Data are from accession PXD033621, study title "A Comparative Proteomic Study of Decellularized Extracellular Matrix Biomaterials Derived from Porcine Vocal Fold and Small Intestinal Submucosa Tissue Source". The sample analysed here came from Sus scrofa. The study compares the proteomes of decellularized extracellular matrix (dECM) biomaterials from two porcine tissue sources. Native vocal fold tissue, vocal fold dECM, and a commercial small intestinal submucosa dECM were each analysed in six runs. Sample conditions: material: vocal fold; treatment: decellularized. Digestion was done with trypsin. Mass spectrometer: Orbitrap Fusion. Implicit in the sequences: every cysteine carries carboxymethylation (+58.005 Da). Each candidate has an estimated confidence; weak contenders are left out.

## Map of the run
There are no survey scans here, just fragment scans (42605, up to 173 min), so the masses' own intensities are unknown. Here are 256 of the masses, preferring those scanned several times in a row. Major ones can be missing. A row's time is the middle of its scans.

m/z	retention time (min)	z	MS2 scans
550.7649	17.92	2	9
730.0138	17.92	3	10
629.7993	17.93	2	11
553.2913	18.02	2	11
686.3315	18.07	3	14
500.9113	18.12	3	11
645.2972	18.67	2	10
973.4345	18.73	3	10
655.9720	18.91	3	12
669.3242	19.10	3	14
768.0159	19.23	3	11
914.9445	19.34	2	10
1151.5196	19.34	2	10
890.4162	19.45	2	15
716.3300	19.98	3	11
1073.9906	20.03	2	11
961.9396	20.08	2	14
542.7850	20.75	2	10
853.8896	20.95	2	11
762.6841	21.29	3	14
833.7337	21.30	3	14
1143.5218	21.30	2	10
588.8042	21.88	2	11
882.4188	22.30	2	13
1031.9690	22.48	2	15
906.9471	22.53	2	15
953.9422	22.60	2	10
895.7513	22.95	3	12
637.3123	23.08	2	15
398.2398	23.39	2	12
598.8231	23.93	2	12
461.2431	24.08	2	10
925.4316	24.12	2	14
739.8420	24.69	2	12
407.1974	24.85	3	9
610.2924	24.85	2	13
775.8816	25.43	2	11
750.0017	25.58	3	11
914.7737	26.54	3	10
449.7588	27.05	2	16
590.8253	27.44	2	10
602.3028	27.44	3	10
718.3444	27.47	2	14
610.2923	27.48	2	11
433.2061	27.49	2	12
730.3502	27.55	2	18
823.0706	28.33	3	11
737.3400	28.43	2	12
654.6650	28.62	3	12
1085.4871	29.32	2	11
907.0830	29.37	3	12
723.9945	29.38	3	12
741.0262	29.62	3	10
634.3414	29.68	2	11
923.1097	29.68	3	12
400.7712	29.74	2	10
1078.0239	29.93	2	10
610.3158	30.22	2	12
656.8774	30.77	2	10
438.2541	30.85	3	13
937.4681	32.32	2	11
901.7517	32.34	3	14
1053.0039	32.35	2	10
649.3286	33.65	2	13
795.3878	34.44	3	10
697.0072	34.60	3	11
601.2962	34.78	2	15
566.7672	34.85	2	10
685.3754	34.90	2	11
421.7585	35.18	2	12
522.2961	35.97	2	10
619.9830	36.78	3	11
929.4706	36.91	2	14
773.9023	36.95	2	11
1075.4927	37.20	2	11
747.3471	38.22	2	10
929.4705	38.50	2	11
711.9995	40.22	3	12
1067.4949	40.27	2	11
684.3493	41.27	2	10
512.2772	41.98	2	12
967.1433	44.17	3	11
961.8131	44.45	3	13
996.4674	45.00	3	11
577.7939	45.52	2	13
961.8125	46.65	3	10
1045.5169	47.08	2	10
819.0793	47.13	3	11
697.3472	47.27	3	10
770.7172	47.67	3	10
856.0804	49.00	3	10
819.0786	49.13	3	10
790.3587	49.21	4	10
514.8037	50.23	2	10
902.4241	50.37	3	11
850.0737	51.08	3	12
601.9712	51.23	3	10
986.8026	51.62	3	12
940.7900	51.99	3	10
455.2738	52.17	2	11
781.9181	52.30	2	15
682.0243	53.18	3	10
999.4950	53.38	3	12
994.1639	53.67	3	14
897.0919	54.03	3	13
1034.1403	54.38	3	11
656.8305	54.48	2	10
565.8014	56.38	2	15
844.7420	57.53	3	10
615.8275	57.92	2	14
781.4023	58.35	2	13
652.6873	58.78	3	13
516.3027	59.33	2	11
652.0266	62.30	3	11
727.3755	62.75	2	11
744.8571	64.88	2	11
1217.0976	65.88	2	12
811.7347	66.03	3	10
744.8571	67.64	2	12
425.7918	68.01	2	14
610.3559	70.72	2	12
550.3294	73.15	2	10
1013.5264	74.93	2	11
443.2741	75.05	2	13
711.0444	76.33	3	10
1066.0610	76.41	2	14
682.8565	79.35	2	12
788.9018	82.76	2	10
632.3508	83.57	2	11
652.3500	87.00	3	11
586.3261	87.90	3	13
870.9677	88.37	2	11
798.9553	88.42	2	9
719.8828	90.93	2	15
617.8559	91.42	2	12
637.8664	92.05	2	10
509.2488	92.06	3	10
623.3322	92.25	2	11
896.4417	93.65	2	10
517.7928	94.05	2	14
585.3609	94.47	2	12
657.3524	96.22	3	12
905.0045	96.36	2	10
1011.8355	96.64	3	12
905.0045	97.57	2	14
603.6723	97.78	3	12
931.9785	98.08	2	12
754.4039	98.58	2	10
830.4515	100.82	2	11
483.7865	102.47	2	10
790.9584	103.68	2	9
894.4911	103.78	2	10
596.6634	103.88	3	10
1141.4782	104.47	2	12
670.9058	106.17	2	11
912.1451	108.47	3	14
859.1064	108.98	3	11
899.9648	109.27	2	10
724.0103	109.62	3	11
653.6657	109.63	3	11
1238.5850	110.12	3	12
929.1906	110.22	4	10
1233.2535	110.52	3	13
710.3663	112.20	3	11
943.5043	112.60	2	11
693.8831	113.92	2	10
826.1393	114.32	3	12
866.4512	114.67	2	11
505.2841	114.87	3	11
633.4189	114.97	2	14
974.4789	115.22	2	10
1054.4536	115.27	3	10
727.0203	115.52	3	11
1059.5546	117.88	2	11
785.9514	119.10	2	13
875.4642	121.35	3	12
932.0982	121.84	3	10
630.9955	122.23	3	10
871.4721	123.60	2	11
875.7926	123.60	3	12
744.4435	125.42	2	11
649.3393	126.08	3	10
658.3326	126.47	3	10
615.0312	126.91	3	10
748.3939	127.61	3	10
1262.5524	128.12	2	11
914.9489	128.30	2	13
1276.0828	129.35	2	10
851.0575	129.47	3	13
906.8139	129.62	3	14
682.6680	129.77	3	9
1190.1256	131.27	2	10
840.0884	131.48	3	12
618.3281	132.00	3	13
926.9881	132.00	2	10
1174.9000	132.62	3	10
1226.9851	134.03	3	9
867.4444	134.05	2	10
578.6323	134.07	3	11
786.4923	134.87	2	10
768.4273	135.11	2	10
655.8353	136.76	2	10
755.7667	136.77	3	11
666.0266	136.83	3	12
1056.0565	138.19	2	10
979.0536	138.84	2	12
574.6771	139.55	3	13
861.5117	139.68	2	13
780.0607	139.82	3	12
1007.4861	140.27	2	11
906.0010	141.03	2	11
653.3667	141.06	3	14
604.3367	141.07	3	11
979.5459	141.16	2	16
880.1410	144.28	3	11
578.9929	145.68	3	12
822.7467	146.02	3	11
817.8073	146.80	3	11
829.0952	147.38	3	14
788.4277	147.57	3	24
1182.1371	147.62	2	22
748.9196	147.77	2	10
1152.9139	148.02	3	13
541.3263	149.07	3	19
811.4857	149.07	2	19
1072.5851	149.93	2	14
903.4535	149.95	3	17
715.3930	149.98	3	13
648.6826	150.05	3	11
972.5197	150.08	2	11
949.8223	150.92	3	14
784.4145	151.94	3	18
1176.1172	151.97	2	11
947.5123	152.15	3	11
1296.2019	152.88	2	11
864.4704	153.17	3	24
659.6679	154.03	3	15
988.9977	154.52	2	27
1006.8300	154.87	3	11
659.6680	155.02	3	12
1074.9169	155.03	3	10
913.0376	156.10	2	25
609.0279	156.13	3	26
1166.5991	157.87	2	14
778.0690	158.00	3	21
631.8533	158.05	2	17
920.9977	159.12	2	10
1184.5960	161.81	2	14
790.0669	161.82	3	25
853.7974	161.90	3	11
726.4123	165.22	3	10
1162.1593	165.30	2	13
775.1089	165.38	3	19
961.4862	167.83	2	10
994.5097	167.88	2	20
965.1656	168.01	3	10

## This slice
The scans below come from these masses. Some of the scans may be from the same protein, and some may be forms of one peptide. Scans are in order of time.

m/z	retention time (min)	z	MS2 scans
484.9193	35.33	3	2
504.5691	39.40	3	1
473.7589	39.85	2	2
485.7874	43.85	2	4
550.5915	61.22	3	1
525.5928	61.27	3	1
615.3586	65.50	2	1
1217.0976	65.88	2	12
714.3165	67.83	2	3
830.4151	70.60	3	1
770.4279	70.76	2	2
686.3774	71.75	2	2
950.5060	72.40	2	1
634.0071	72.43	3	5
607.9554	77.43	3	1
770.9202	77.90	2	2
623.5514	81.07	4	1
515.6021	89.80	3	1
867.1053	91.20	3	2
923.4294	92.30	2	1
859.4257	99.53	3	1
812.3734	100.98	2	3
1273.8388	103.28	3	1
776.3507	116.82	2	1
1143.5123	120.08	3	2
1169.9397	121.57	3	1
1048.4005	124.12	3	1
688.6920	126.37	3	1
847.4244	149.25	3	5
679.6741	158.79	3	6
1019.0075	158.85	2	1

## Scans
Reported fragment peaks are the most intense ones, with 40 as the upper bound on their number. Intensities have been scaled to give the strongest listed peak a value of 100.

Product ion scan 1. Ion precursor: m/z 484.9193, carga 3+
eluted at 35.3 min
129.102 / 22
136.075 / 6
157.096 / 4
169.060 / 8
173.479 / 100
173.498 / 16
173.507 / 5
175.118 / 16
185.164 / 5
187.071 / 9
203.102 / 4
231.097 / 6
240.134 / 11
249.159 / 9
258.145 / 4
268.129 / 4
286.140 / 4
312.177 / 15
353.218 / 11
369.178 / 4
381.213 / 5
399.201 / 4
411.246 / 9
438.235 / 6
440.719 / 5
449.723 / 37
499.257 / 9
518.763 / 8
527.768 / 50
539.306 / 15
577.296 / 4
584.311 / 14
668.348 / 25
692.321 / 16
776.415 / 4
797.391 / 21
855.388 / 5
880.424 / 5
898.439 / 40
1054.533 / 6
What it could be:
1. EGVIGVTEEQVHR	0.99
Marked peaks: 175.118 y1 | 312.177 y2 | 411.246 y3 | 539.306 y4 | 668.348 y5 | 797.391 y6 | 399.201 y6^2 | 898.439 y7 | 449.723 y7^2 | 499.257 y8^2 | 1054.533 y9 | 527.768 y9^2 | 584.311 y10^2 | 187.071 b2 | 286.140 b3 | 880.424 y7-18 | 440.719 y7-18^2 | 518.763 y9-18^2 | 169.060 b2-18 | 268.129 b3-18 | 381.213 b4-18 | 438.235 b5-18 | 258.145 a3 | 129.102 internal GV-28 | 157.096 internal GV | 203.102 internal TE-28 | 231.097 internal TE

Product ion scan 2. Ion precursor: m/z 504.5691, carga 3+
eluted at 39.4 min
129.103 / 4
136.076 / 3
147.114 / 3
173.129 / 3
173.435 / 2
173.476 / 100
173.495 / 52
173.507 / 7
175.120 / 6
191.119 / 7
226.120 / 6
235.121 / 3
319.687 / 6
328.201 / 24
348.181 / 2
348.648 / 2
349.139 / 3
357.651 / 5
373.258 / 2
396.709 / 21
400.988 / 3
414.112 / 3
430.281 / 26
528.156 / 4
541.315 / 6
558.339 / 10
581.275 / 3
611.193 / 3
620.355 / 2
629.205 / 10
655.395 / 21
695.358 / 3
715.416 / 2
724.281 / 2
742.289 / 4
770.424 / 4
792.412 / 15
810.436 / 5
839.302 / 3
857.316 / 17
What it could be:
1. DCHNTLDPQGVVR	0.99
Marked peaks: 175.120 y1 | 373.258 y3 | 430.281 y4 | 558.339 y5 | 655.395 y6 | 328.201 y6^2 | 770.424 y7 | 414.112 b3 | 528.156 b4 | 629.205 b5 | 742.289 b6 | 857.316 b7 | 541.315 y5-17 | 319.687 y6-17^2 | 611.193 b5-18 | 724.281 b6-18 | 839.302 b7-18

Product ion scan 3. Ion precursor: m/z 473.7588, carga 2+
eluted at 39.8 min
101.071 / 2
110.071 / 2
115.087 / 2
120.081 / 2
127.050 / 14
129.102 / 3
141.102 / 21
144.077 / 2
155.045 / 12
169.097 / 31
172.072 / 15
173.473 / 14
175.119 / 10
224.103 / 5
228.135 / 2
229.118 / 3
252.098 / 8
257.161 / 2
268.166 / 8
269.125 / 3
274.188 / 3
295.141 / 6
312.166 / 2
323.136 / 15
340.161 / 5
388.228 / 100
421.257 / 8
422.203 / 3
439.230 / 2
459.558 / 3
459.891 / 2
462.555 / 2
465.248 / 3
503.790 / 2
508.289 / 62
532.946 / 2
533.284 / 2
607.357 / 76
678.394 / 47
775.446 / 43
What it could be:
1. GNPAVSFVR	0.99
Marked peaks: 175.119 y1 | 274.188 y2 | 421.257 y3 | 508.289 y4 | 607.357 y5 | 678.394 y6 | 775.446 y7 | 388.228 y7^2 | 172.072 b2 | 269.125 b3 | 340.161 b4 | 439.230 b5 | 257.161 y2-17 | 155.045 b2-17 | 252.098 b3-17 | 323.136 b4-17 | 422.203 b5-17 | 144.077 a2 | 312.166 a4 | 465.248 prec-17^2 | 141.102 internal PA-28 | 169.097 internal PA | 268.166 internal PAV | 120.081 F immonium

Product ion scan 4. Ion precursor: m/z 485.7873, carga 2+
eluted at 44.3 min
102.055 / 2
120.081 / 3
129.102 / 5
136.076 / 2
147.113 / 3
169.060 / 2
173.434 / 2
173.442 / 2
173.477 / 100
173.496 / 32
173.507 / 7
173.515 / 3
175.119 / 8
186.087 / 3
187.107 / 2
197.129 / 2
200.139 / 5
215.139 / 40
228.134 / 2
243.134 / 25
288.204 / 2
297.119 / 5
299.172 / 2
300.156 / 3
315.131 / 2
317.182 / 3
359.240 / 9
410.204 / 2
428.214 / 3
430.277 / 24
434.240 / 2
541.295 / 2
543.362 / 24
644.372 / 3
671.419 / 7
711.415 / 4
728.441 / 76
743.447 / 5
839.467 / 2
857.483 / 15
What it could be:
1. LEGQLAALR	0.99
Marked peaks: 175.119 y1 | 288.204 y2 | 359.240 y3 | 430.277 y4 | 543.362 y5 | 671.419 y6 | 728.441 y7 | 857.483 y8 | 243.134 b2 | 300.156 b3 | 428.214 b4 | 541.295 b5 | 711.415 y7-17 | 839.467 y8-18 | 410.204 b4-18 | 215.139 a2 | 186.087 internal GQ | 297.119 internal EGQ-18 | 299.172 internal GQL | 315.131 internal EGQ | 102.055 E immonium

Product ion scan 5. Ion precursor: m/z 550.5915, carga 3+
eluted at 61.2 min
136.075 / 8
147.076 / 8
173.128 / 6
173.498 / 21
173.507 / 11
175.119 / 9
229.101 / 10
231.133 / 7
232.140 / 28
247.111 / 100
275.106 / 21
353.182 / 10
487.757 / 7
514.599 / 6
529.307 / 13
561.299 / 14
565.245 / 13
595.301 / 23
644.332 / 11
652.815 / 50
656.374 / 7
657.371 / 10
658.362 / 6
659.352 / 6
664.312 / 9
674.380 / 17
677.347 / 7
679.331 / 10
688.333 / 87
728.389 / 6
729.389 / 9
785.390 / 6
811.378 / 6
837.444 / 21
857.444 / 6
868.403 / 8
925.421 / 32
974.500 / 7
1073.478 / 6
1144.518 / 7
What it could be:
1. CLAN(+0.98)GGTHYITLDGR	0.90
Marked peaks: 175.119 y1 | 232.140 y2 | 561.299 y5 | 674.380 y6 | 837.444 y7 | 974.500 y8 | 487.757 y8^2 | 595.301 y11^2 | 652.815 y12^2 | 688.333 y13^2 | 275.106 b2 | 656.374 y6-18 | 679.331 y13-18^2 | 247.111 a2 | 136.075 Y immonium

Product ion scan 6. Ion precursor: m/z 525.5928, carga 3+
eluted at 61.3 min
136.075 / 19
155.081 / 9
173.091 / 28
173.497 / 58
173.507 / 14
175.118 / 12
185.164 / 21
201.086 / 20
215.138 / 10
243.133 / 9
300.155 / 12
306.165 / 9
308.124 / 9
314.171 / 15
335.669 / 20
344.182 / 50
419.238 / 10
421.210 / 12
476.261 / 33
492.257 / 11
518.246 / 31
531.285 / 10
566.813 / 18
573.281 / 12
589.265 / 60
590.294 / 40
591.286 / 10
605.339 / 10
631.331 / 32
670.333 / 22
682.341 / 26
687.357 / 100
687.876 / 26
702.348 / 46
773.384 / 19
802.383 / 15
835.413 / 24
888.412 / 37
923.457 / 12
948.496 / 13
What it could be:
1. KECGILADPNGPFR	0.99
Marked peaks: 175.118 y1 | 419.238 y3 | 476.261 y4 | 687.357 y6 | 344.182 y6^2 | 802.383 y7 | 589.265 b5 | 702.348 b6 | 773.384 b7 | 888.412 b8 | 573.281 y5-17 | 670.333 y6-17 | 335.669 y6-17^2 | 155.081 internal GP | 300.155 internal LAD

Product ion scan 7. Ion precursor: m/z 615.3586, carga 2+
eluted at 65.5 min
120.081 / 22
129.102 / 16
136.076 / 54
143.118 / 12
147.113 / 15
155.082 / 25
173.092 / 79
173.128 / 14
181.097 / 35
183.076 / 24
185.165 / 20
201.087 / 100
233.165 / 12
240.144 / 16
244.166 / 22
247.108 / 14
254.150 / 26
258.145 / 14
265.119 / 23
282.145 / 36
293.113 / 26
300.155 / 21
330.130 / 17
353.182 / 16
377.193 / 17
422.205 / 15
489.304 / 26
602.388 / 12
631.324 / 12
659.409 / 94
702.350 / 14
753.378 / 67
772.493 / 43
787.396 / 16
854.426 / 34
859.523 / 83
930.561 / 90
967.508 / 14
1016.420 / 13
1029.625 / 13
What it could be:
1. EAVASLGLTLQK	0.99
Marked peaks: 147.113 y1 | 489.304 y4 | 602.388 y5 | 659.409 y6 | 772.493 y7 | 859.523 y8 | 930.561 y9 | 1029.625 y10 | 201.087 b2 | 300.155 b3 | 129.102 y1-18 | 258.145 y2-17 | 183.076 b2-18 | 282.145 b3-18 | 353.182 b4-18 | 173.092 a2

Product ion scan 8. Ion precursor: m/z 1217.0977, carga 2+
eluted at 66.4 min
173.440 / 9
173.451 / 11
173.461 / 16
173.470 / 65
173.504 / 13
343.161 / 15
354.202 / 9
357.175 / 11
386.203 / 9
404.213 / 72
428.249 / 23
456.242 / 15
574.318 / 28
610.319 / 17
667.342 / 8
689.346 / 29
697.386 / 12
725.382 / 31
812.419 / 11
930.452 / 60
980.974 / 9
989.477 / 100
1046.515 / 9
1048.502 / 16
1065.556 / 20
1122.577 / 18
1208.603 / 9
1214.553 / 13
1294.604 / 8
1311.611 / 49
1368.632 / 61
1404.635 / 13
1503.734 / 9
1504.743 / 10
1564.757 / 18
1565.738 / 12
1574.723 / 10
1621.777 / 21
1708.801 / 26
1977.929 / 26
What it could be: not identified

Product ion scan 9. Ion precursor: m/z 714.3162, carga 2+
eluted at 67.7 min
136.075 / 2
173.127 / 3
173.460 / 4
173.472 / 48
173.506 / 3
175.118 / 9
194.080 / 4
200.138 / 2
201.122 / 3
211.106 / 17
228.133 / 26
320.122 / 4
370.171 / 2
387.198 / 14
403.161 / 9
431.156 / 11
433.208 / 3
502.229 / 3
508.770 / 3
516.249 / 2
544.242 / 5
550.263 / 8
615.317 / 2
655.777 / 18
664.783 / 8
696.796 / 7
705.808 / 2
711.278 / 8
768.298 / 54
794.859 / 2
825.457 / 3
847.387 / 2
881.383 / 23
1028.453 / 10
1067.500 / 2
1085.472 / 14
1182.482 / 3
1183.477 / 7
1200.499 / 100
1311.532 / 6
What it could be:
1. VQN(+0.98)GFLGCYPDR	0.99
Marked peaks: 175.118 y1 | 387.198 y3 | 550.263 y4 | 711.278 y5 | 768.298 y6 | 881.383 y7 | 1028.453 y8 | 1085.472 y9 | 1200.499 y10 | 664.783 y11^2 | 228.133 b2 | 370.171 y3-17 | 1182.482 y10-18 | 1183.477 y10-17 | 1311.532 y11-17 | 655.777 y11-18^2 | 211.106 b2-17 | 200.138 a2 | 705.808 prec-17^2 | 320.122 internal N(+0.98)GF | 433.208 internal N(+0.98)GFL | 136.075 Y immonium

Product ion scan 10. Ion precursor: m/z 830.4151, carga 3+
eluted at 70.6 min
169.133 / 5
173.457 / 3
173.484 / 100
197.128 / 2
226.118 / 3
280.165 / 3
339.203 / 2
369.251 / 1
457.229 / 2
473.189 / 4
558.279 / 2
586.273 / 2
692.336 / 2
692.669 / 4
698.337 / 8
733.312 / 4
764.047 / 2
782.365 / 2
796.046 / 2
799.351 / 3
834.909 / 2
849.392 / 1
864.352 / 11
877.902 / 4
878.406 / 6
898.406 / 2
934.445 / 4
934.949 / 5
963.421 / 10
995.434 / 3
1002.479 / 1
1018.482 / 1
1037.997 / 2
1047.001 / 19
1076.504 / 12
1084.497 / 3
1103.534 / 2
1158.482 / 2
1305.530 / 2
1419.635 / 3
What it could be:
1. LSPVPQLGPSSDAHTYYSESVVR	0.90
Marked peaks: 1103.534 y9 | 849.392 y15^2 | 877.902 y16^2 | 934.445 y17^2 | 1047.001 y19^2 | 1037.997 y19-18^2 | 280.165 b3-18 | 878.406 y16^2 M+1 | 934.949 y17^2 M+1
Likely co-fragmented peptide: LEDDILVMDDQNNK, charge 2, m/z 831.39; its peaks: 473.189 b4 | 586.273 b5 | 733.312 y6 | 864.352 y7 | 963.421 y8 | 1076.504 y9 | 1419.635 y12

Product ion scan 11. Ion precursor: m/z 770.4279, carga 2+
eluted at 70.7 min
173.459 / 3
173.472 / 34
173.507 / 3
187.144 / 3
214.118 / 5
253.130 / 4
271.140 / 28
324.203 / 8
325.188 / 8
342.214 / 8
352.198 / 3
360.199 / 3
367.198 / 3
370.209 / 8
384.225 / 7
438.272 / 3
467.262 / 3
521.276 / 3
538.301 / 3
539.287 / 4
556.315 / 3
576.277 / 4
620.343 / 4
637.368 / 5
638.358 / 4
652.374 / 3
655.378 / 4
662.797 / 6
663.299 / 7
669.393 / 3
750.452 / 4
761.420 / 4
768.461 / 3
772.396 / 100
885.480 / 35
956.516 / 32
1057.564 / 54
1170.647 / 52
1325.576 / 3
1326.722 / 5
What it could be:
1. VNGVLTALPVSEAGGR	0.99
Marked peaks: 360.199 y4 | 576.277 y6 | 772.396 y8 | 885.480 y9 | 956.516 y10 | 1057.564 y11 | 1170.647 y12 | 214.118 b2 | 271.140 b3 | 370.209 b4 | 655.378 b7 | 768.461 b8 | 253.130 b3-18 | 352.198 b4-18 | 637.368 b7-18 | 750.452 b8-18 | 342.214 a4 | 761.420 prec-18^2 | 384.225 internal NGVL

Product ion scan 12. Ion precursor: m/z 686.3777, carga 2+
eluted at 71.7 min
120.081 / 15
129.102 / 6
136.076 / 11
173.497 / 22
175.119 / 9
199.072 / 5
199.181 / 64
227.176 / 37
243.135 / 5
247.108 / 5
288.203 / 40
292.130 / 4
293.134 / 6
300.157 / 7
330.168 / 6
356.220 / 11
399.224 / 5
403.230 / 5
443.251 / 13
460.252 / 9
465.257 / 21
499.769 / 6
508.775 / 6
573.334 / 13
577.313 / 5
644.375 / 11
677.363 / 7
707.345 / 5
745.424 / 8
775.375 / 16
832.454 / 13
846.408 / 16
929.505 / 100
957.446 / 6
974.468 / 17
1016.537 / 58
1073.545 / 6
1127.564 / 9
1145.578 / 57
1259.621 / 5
What it could be:
1. LLESPSTALGDIR	0.99
Marked peaks: 175.119 y1 | 288.203 y2 | 403.230 y3 | 460.252 y4 | 573.334 y5 | 644.375 y6 | 745.424 y7 | 832.454 y8 | 929.505 y9 | 465.257 y9^2 | 1016.537 y10 | 508.775 y10^2 | 1145.578 y11 | 227.176 b2 | 356.220 b3 | 443.251 b4 | 499.769 y10-18^2 | 1127.564 y11-18 | 199.181 a2 | 243.135 internal LE | 330.168 internal LES | 399.224 internal LGDI

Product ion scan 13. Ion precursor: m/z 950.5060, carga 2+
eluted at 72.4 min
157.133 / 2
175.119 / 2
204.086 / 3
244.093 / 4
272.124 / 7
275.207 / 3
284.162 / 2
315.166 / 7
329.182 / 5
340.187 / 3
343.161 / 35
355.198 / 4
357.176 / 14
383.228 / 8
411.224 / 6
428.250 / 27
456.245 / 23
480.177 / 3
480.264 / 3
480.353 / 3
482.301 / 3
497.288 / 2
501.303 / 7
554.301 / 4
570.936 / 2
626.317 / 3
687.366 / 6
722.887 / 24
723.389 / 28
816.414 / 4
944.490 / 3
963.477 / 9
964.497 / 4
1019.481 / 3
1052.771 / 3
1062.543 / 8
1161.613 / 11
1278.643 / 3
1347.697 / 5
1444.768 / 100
What it could be:
1. VGDAIPSVVVFEGEPEKK	0.99
Marked peaks: 275.207 y2 | 501.303 y4 | 687.366 y6 | 816.414 y7 | 963.477 y8 | 1062.543 y9 | 1161.613 y10 | 1444.768 y13 | 722.887 y13^2 | 272.124 b3 | 343.161 b4 | 456.245 b5 | 315.166 a4 | 428.250 a5 | 244.093 internal GDA | 284.162 internal PSV | 355.198 internal PEK | 357.176 internal GDAI | 383.228 internal PSVV | 723.389 y13^2 M+1

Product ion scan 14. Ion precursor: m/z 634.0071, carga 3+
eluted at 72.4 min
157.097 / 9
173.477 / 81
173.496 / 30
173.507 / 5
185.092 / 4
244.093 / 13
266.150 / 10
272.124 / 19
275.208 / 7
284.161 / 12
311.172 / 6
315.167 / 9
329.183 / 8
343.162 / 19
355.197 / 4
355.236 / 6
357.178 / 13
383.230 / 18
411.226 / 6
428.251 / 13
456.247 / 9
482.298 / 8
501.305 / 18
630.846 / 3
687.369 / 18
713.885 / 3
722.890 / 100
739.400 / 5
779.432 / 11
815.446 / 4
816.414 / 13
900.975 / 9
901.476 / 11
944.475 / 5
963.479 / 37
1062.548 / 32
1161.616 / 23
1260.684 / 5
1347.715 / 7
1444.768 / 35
The same neutral mass as scan 13, at another charge and at about the same time. Recurring here: scan 13's y4, y6, y7, y8, y9, y10, y13 and y13^2.
What it could be:
1. VGDAIPSVVVFEGEPEKK	0.99
Marked peaks: 275.208 y2 | 501.305 y4 | 687.369 y6 | 816.414 y7 | 963.479 y8 | 1062.548 y9 | 1161.616 y10 | 1260.684 y11 | 630.846 y11^2 | 1347.715 y12 | 1444.768 y13 | 722.890 y13^2 | 779.432 y14^2 | 900.975 y17^2 | 157.097 b2 | 272.124 b3 | 343.162 b4 | 456.247 b5 | 739.400 b8 | 713.885 y13-18^2 | 315.167 a4 | 428.251 a5 | 185.092 internal PS | 244.093 internal GDA | 266.150 internal PSV-18 | 284.161 internal PSV | 355.197 internal PEK | 357.178 internal GDAI | 383.230 internal PSVV | 482.298 internal PSVVV | 901.476 y17^2 M+1

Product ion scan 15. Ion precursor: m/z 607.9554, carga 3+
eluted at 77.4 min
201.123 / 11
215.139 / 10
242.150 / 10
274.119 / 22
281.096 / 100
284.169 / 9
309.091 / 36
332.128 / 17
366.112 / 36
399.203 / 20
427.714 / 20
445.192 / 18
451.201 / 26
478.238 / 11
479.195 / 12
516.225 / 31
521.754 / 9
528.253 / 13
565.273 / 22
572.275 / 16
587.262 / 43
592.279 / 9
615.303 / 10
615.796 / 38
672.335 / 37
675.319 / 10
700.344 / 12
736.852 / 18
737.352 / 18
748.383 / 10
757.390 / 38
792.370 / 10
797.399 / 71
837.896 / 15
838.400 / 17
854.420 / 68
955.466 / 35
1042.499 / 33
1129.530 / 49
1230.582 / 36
What it could be:
1. FCGLLTSSTGPLAACHK	0.99
Marked peaks: 284.169 y2 | 516.225 y4 | 587.262 y5 | 700.344 y6 | 797.399 y7 | 399.203 y7^2 | 854.420 y8 | 427.714 y8^2 | 955.466 y9 | 478.238 y9^2 | 1042.499 y10 | 521.754 y10^2 | 1129.530 y11 | 565.273 y11^2 | 1230.582 y12 | 615.796 y12^2 | 672.335 y13^2 | 757.390 y15^2 | 837.896 y16^2 | 309.091 b2 | 366.112 b3 | 479.195 b4 | 592.279 b5 | 748.383 y15-18^2 | 675.319 b6-18 | 281.096 a2 | 451.201 a4 | 215.139 internal LT | 332.128 internal CGL | 838.400 y16^2 M+1

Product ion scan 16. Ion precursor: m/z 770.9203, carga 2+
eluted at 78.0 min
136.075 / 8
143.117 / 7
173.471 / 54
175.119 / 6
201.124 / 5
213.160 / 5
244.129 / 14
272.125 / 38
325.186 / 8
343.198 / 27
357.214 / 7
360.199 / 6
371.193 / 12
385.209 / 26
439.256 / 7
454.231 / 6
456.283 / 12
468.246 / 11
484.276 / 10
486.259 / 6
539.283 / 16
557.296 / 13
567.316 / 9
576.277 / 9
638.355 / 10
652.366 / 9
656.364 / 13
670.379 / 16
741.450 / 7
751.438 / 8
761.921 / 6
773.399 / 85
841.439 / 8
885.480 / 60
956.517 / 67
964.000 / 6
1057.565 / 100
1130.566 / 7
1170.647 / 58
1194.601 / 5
Against scan 11, this peptide measures about 0.98 Da heavier. Recurring here: that scan's y4, y6, y9, y10, y11 and y12. Shifted by that mass: that scan's b3 to 272.125, b4 to 371.193, b7 to 656.364.
What it could be:
1. VN(+0.98)GVLTALPVSEAGGR	0.98
Marked peaks: 175.119 y1 | 360.199 y4 | 576.277 y6 | 885.480 y9 | 956.517 y10 | 1057.565 y11 | 1170.647 y12 | 272.125 b3 | 371.193 b4 | 484.276 b5 | 656.364 b7 | 567.316 b6-18 | 638.355 b7-18 | 751.438 b8-18 | 244.129 a3 | 343.198 a4 | 456.283 a5 | 761.921 prec-18^2 | 213.160 internal VL | 385.209 internal N(+0.98)GVL

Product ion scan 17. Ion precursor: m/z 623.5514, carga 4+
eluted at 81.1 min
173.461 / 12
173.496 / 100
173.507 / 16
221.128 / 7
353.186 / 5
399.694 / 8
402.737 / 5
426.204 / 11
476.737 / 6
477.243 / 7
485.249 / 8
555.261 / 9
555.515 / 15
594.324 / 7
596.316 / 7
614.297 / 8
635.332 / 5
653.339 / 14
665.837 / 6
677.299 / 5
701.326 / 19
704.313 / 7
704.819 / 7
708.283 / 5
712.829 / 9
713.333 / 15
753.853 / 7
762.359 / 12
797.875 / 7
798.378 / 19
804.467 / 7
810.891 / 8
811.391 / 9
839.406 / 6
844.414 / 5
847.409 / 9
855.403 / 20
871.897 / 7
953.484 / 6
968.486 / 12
What it could be:
1. LRDPNGPFSACHAVLGPSEYFR	0.99
Marked peaks: 485.249 y3 | 614.297 y4 | 701.326 y5 | 798.378 y6 | 399.694 y6^2 | 855.403 y7 | 968.486 y8 | 797.875 y14^2 | 596.316 b5 | 653.339 b6 | 677.299 b12^2 | 712.829 b13^2 | 762.359 b14^2 | 847.409 b16^2 | 635.332 b6-18 | 704.313 b13-17^2 | 753.853 b14-17^2 | 704.819 b13-17^2 M+1 | 713.333 b13^2 M+1

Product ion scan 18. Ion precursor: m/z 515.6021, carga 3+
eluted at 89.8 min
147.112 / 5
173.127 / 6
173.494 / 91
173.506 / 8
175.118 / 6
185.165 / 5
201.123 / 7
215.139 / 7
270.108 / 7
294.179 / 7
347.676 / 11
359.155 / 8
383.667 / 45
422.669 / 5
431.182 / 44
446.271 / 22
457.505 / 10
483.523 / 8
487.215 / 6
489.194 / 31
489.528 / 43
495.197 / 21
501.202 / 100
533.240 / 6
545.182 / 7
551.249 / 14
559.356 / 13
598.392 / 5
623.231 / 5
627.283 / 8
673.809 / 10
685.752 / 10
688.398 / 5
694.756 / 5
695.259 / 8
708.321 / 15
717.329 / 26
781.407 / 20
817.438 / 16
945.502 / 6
What it could be:
1. DTAAQIQEELGTLR	0.90
Marked peaks: 175.118 y1 | 446.271 y4 | 559.356 y5 | 688.398 y6 | 817.438 y7 | 945.502 y8 | 359.155 b4 | 487.215 b5 | 270.108 b3-18

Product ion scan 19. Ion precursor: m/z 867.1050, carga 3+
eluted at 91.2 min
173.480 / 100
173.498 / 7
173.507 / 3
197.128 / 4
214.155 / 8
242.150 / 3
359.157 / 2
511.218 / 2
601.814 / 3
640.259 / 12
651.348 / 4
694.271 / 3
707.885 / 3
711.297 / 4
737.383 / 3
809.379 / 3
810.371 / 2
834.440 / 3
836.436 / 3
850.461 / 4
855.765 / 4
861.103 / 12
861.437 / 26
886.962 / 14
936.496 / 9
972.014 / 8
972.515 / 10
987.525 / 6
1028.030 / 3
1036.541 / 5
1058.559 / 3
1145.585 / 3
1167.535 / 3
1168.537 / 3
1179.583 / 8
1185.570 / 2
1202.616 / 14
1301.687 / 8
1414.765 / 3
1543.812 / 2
What it could be:
1. QLGDNEAVTQEIVGSAHLENYALK	0.99
Marked peaks: 737.383 y6 | 850.461 y7 | 987.525 y8 | 1058.559 y9 | 1145.585 y10 | 1202.616 y11 | 601.814 y11^2 | 1301.687 y12 | 651.348 y12^2 | 1414.765 y13 | 707.885 y13^2 | 1543.812 y14 | 836.436 y15^2 | 886.962 y16^2 | 936.496 y17^2 | 972.014 y18^2 | 1036.541 y19^2 | 1179.583 y22^2 | 242.150 b2 | 1028.030 y19-17^2 | 511.218 b5-17 | 640.259 b6-17 | 711.297 b7-17 | 809.379 b8-18 | 810.371 b8-17 | 1167.535 b11-18 | 214.155 a2 | 861.103 prec-18^3 | 861.437 prec-17^3 | 359.157 internal TQE | 972.515 y18^2 M+1 | 1168.537 b11-18 M+1

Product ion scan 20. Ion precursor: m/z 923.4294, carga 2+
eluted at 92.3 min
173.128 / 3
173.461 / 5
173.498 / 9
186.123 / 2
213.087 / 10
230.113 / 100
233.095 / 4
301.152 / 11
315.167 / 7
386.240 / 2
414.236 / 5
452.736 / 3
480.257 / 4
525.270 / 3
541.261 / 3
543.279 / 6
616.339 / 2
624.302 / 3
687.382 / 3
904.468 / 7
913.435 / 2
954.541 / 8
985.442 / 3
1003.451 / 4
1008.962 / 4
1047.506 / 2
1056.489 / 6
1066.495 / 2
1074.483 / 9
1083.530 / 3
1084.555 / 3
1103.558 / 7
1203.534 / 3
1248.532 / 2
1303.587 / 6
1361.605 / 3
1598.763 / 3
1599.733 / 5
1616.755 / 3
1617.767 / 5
What it could be:
1. SLNVEPDGTGLTCSLAPN	0.90
Marked peaks: 230.113 y2 | 301.152 y3 | 1303.587 y13 | 315.167 b3 | 414.236 b4 | 543.279 b5 | 913.435 b9 | 1083.530 b11 | 1616.755 b16 | 213.087 y2-17 | 1074.483 y11-17 | 525.270 b5-18 | 1599.733 b16-17 | 173.128 a2 | 386.240 a4 | 541.261 internal PDGTGL | 1617.767 b16 M+1

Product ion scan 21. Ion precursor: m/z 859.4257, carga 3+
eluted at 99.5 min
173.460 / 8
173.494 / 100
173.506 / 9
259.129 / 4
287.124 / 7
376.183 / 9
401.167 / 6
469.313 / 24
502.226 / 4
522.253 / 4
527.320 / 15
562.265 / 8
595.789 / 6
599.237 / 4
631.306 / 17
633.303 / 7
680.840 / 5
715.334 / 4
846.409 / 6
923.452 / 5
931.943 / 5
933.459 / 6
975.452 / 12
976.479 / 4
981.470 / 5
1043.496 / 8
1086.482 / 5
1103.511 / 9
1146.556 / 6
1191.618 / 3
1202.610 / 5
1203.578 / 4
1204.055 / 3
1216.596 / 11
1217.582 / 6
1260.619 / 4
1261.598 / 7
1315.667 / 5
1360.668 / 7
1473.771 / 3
What it could be:
1. TCGTRPGLAQFAVLQENVAWGN(+0.98)GK	0.80
Marked peaks: 376.183 y4 | 562.265 y5 | 633.303 y6 | 846.409 y8 | 975.452 y9 | 1103.511 y10 | 1216.596 y11 | 1315.667 y12 | 1043.496 b10 | 522.253 b10^2 | 595.789 b11^2 | 1261.598 b12 | 631.306 b12^2 | 1360.668 b13 | 680.840 b13^2 | 1473.771 b14 | 715.334 y7-17 | 1086.482 y10-17

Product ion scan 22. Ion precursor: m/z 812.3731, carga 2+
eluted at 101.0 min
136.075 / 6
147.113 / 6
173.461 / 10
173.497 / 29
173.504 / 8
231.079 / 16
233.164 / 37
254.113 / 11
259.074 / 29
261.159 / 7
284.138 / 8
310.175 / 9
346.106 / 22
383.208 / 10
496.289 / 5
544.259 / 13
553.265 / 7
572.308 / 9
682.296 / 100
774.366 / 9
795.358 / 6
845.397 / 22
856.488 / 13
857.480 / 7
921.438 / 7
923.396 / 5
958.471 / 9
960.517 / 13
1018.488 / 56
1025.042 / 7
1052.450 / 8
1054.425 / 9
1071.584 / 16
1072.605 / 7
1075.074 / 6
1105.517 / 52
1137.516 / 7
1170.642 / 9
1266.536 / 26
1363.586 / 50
What it could be:
1. FIPCSPFSDYVYK	0.99
Marked peaks: 147.113 y1 | 310.175 y2 | 572.308 y4 | 774.366 y6 | 921.438 y7 | 1018.488 y8 | 1105.517 y9 | 553.265 y9^2 | 1266.536 y10 | 1363.586 y11 | 682.296 y11^2 | 261.159 b2 | 1052.450 b9 | 544.259 y9-18^2 | 233.164 a2 | 231.079 internal PC-28 | 259.074 internal PC | 346.106 internal PCS | 136.075 Y immonium

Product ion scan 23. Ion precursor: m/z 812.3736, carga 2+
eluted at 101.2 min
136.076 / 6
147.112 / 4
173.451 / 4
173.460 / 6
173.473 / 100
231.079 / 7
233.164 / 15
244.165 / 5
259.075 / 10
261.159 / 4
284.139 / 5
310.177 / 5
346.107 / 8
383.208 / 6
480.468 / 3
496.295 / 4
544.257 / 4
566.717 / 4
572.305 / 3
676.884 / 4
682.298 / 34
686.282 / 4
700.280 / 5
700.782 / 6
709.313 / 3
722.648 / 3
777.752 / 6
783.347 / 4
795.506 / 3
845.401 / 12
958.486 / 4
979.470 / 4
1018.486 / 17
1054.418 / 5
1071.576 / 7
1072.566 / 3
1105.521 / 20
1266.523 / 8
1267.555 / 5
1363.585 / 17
The same precursor as scan 22 and at about the same time. Recurring here: scan 22's y1, y2, y4, y8, y9, y10, y11 and y11^2.
What it could be:
1. FIPCSPFSDYVYK	0.99
Marked peaks: 147.112 y1 | 310.177 y2 | 572.305 y4 | 1018.486 y8 | 1105.521 y9 | 1266.523 y10 | 1363.585 y11 | 682.298 y11^2 | 261.159 b2 | 544.257 y9-18^2 | 233.164 a2 | 346.107 internal PCS | 709.313 internal PFSDYV | 136.076 Y immonium

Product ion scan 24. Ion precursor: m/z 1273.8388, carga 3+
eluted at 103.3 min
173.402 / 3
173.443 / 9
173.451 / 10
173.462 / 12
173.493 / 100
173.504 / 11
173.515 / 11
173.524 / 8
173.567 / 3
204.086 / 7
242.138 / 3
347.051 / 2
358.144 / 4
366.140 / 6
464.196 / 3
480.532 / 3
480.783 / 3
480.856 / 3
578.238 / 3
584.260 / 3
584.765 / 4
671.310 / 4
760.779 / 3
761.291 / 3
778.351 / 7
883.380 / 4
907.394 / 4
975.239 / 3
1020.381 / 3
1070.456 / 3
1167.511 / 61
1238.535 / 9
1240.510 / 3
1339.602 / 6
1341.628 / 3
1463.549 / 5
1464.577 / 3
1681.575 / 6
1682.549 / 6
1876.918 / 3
What it could be:
1. VPGSSQSCSEGCGPAGCPVCLAEETAPYESLNACGR	0.90
Marked peaks: 464.196 y4 | 578.238 y5 | 778.351 y7 | 907.394 y8 | 1070.456 y9 | 1167.511 y10 | 584.260 y10^2 | 1238.535 y11 | 1339.602 y12 | 1020.381 b10 | 1463.549 b15 | 1681.575 b17 | 358.144 internal CPV | 671.310 internal PVCLAE | 584.765 y10^2 M+1

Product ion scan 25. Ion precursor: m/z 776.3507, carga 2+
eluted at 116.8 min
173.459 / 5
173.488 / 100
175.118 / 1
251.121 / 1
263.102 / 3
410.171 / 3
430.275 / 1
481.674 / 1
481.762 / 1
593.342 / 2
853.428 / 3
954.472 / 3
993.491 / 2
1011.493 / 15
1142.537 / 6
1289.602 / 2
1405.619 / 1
What it could be:
1. FDFMGTCVYALAR	0.99
Marked peaks: 175.118 y1 | 430.275 y4 | 593.342 y5 | 853.428 y7 | 954.472 y8 | 1011.493 y9 | 1142.537 y10 | 1289.602 y11 | 263.102 b2 | 410.171 b3 | 993.491 y9-18

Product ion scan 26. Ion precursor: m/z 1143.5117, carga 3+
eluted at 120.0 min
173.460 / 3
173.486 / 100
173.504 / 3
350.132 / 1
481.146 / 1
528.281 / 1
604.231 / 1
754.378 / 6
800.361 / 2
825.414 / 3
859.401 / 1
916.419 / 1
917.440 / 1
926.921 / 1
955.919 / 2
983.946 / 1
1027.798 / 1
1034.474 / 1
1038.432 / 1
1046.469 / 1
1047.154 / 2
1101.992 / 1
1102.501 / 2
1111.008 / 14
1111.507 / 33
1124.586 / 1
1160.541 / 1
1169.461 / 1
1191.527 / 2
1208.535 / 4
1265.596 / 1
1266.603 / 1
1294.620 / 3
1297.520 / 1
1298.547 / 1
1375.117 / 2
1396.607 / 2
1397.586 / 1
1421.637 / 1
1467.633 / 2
What it could be:
1. YEGPSFCGPLVPGTGGPFADCHAQVAPESFFK	0.90
Marked peaks: 528.281 y4 | 754.378 y6 | 825.414 y7 | 1421.637 y12 | 1111.008 y21^2 | 1160.541 y22^2 | 1265.596 y24^2 | 350.132 b3 | 1208.535 b11 | 1101.992 y21-18^2 | 1102.501 y21-17^2 | 1111.507 y21^2 M+1

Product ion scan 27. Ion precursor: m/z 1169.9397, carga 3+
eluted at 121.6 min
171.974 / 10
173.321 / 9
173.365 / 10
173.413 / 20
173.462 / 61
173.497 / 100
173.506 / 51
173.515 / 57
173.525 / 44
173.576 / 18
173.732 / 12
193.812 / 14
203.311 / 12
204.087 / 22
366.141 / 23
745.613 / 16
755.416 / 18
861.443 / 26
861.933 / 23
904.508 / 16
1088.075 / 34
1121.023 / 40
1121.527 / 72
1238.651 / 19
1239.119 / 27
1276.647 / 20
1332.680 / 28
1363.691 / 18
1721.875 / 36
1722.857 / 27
What it could be:
1. LTPSVTPAYTPGFPSGVLPNFSSGVETNSLQTLK with an M+1 precursor	0.60
Marked peaks: 904.508 y8 | 1363.691 y13 | 1721.875 y16 | 861.443 y16^2 | 1088.075 y21^2 | 1238.651 y24^2 | 1332.680 b13

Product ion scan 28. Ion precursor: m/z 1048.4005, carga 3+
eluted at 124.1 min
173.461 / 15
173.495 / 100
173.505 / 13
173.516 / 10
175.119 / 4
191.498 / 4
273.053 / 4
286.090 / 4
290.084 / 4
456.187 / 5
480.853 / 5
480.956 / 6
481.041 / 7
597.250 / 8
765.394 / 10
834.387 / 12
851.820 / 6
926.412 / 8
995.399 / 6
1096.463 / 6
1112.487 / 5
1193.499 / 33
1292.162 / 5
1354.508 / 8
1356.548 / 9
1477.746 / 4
What it could be:
1. VPGWDPLCWDECQGSCPTCSEDNLEK	0.90
Marked peaks: 834.387 y7 | 995.399 y8 | 1096.463 y9 | 1193.499 y10 | 597.250 y10^2 | 1354.508 y11 | 765.394 b7 | 926.412 b8 | 1112.487 b9 | 1356.548 b11 | 456.187 internal PGWD

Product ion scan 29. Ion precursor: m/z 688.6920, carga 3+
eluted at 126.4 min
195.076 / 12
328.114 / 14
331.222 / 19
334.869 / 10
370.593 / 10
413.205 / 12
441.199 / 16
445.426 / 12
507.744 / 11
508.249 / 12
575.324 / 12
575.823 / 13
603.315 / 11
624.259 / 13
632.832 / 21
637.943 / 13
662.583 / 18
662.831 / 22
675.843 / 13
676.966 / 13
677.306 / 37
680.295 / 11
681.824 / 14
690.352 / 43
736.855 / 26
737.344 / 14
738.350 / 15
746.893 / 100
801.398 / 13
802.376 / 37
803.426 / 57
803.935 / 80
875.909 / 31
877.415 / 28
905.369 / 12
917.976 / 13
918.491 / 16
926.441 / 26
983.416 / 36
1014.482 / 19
What it could be:
1. ETDLLLDDSLVSLFGN(+0.98)RR	0.85
Marked peaks: 331.222 y2 | 575.324 y10^2 | 632.832 y11^2 | 690.352 y12^2 | 746.893 y13^2 | 803.426 y14^2 | 328.114 b3-18 | 441.199 b4-18 | 575.823 y10^2 M+1 | 803.935 y14^2 M+1

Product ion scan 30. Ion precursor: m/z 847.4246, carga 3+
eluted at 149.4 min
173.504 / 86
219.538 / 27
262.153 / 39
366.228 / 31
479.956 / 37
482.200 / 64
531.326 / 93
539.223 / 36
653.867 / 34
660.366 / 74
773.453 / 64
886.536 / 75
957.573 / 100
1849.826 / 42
What it could be:
1. (-17.03)-QGAGGQGGSGGLSQEDTLALLEGLVSR	0.90
Marked peaks: 262.153 y2 | 531.326 y5 | 660.366 y6 | 773.453 y7 | 886.536 y8 | 957.573 y9 | 482.200 b6 | 539.223 b7

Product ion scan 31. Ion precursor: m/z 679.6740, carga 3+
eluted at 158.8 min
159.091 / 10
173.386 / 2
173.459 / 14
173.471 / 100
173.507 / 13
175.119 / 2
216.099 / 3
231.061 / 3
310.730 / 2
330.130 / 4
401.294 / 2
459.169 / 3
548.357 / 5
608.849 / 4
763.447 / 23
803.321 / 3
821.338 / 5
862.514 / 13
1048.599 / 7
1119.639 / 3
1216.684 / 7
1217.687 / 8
What it could be:
1. DDVESQFPAWVSQFLLR	0.99
Marked peaks: 175.119 y1 | 401.294 y3 | 548.357 y4 | 763.447 y6 | 862.514 y7 | 1048.599 y8 | 1119.639 y9 | 1216.684 y10 | 608.849 y10^2 | 231.061 b2 | 330.130 b3 | 459.169 b4 | 821.338 b7 | 803.321 b7-18 | 216.099 internal SQ | 159.091 W immonium | 1217.687 y10 M+1

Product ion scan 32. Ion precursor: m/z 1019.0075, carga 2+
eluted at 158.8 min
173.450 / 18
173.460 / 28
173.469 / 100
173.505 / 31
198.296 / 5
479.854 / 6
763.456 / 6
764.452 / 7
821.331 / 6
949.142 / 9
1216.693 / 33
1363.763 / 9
Same neutral mass as scan 31, at another charge and at about the same time. Shared peaks include that scan's b7, y6 and y10.
What it could be:
1. DDVESQFPAWVSQFLLR	0.60
Marked peaks: 763.456 y6 | 1216.693 y10 | 1363.763 y11 | 821.331 b7

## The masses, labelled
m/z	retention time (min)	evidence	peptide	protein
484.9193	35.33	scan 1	EGVIGVTEEQVHR	SUN2
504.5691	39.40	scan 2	DCHNTLDPQGVVR	FCGBP
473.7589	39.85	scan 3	GNPAVSFVR	FCGBP
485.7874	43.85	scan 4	LEGQLAALR	SUN2
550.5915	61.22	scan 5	CLAN(+0.98)GGTHYITLDGR	FCGBP
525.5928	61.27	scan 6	KECGILADPNGPFR	FCGBP
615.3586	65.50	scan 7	EAVASLGLTLQK	SUN2
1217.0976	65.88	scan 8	unknown	-
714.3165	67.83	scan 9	VQN(+0.98)GFLGCYPDR	FCGBP
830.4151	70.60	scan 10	LSPVPQLGPSSDAHTYYSESVVR	SUN2
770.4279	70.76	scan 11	VNGVLTALPVSEAGGR	FCGBP
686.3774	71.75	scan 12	LLESPSTALGDIR	CILP2
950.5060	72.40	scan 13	VGDAIPSVVVFEGEPEKK	PRDX5
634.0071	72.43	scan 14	VGDAIPSVVVFEGEPEKK	PRDX5
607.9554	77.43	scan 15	FCGLLTSSTGPLAACHK	FCGBP
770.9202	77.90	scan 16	VN(+0.98)GVLTALPVSEAGGR	FCGBP
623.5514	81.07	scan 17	LRDPNGPFSACHAVLGPSEYFR	FCGBP
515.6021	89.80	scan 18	DTAAQIQEELGTLR	SUN2
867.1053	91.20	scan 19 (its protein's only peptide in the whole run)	QLGDNEAVTQEIVGSAHLENYALK	VTA1 (rests on one peptide)
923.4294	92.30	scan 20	SLNVEPDGTGLTCSLAPN	PRDX5
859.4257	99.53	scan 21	TCGTRPGLAQFAVLQENVAWGN(+0.98)GK (uncertain)	FCGBP, if the peptide is right
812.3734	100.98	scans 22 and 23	FIPCSPFSDYVYK	Dihydropyrimidinase-related protein 3 (A0A480J4N5)
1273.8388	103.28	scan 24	VPGSSQSCSEGCGPAGCPVCLAEETAPYESLNACGR	FCGBP
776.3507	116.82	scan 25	FDFMGTCVYALAR	FCGBP
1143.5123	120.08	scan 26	YEGPSFCGPLVPGTGGPFADCHAQVAPESFFK	FCGBP
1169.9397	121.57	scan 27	LTPSVTPAYTPGFPSGVLPNFSSGVETNSLQTLK with an M+1 precursor (uncertain)	DST, if the peptide is right
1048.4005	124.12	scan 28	VPGWDPLCWDECQGSCPTCSEDNLEK	FCGBP
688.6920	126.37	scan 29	ETDLLLDDSLVSLFGN(+0.98)RR	PRDX5
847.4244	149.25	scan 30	(-17.03)-QGAGGQGGSGGLSQEDTLALLEGLVSR	SUN2
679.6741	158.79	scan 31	DDVESQFPAWVSQFLLR	SUN2
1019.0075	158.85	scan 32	DDVESQFPAWVSQFLLR (uncertain)	SUN2, if the peptide is right

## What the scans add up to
- Scans 1, 4, 7, 10, 18, 30 and 31: 7 peptides of Sad1 and UNC84 domain containing 2 (SUN2, A0A8W4FNM2). These scans cover residues 54-76, 325-351, 363-376, 448-456, 485-501 and 540-564 of its 751 residues. Scan 32 may belong here too.
- Scans 2, 3, 5, 6, 9, 11, 15, 16, 17, 24, 25, 26 and 28: 12 peptides of Fc gamma binding protein (FCGBP, A0A8D1ZJ65). These scans cover residues 406-417, 620-646, 825-837, 1016-1032, 1281-1289, 1312-1327, 1402-1459, 2010-2024 and 2171-2228 of its 2559 residues. Scan 21 may belong here too.
- Scans 13, 14, 20 and 29: 3 peptides of Peroxiredoxin-5 (PRDX5, A0A8D0VPF4). These scans cover residues 14-31, 116-133 and 148-165 of its 170 residues.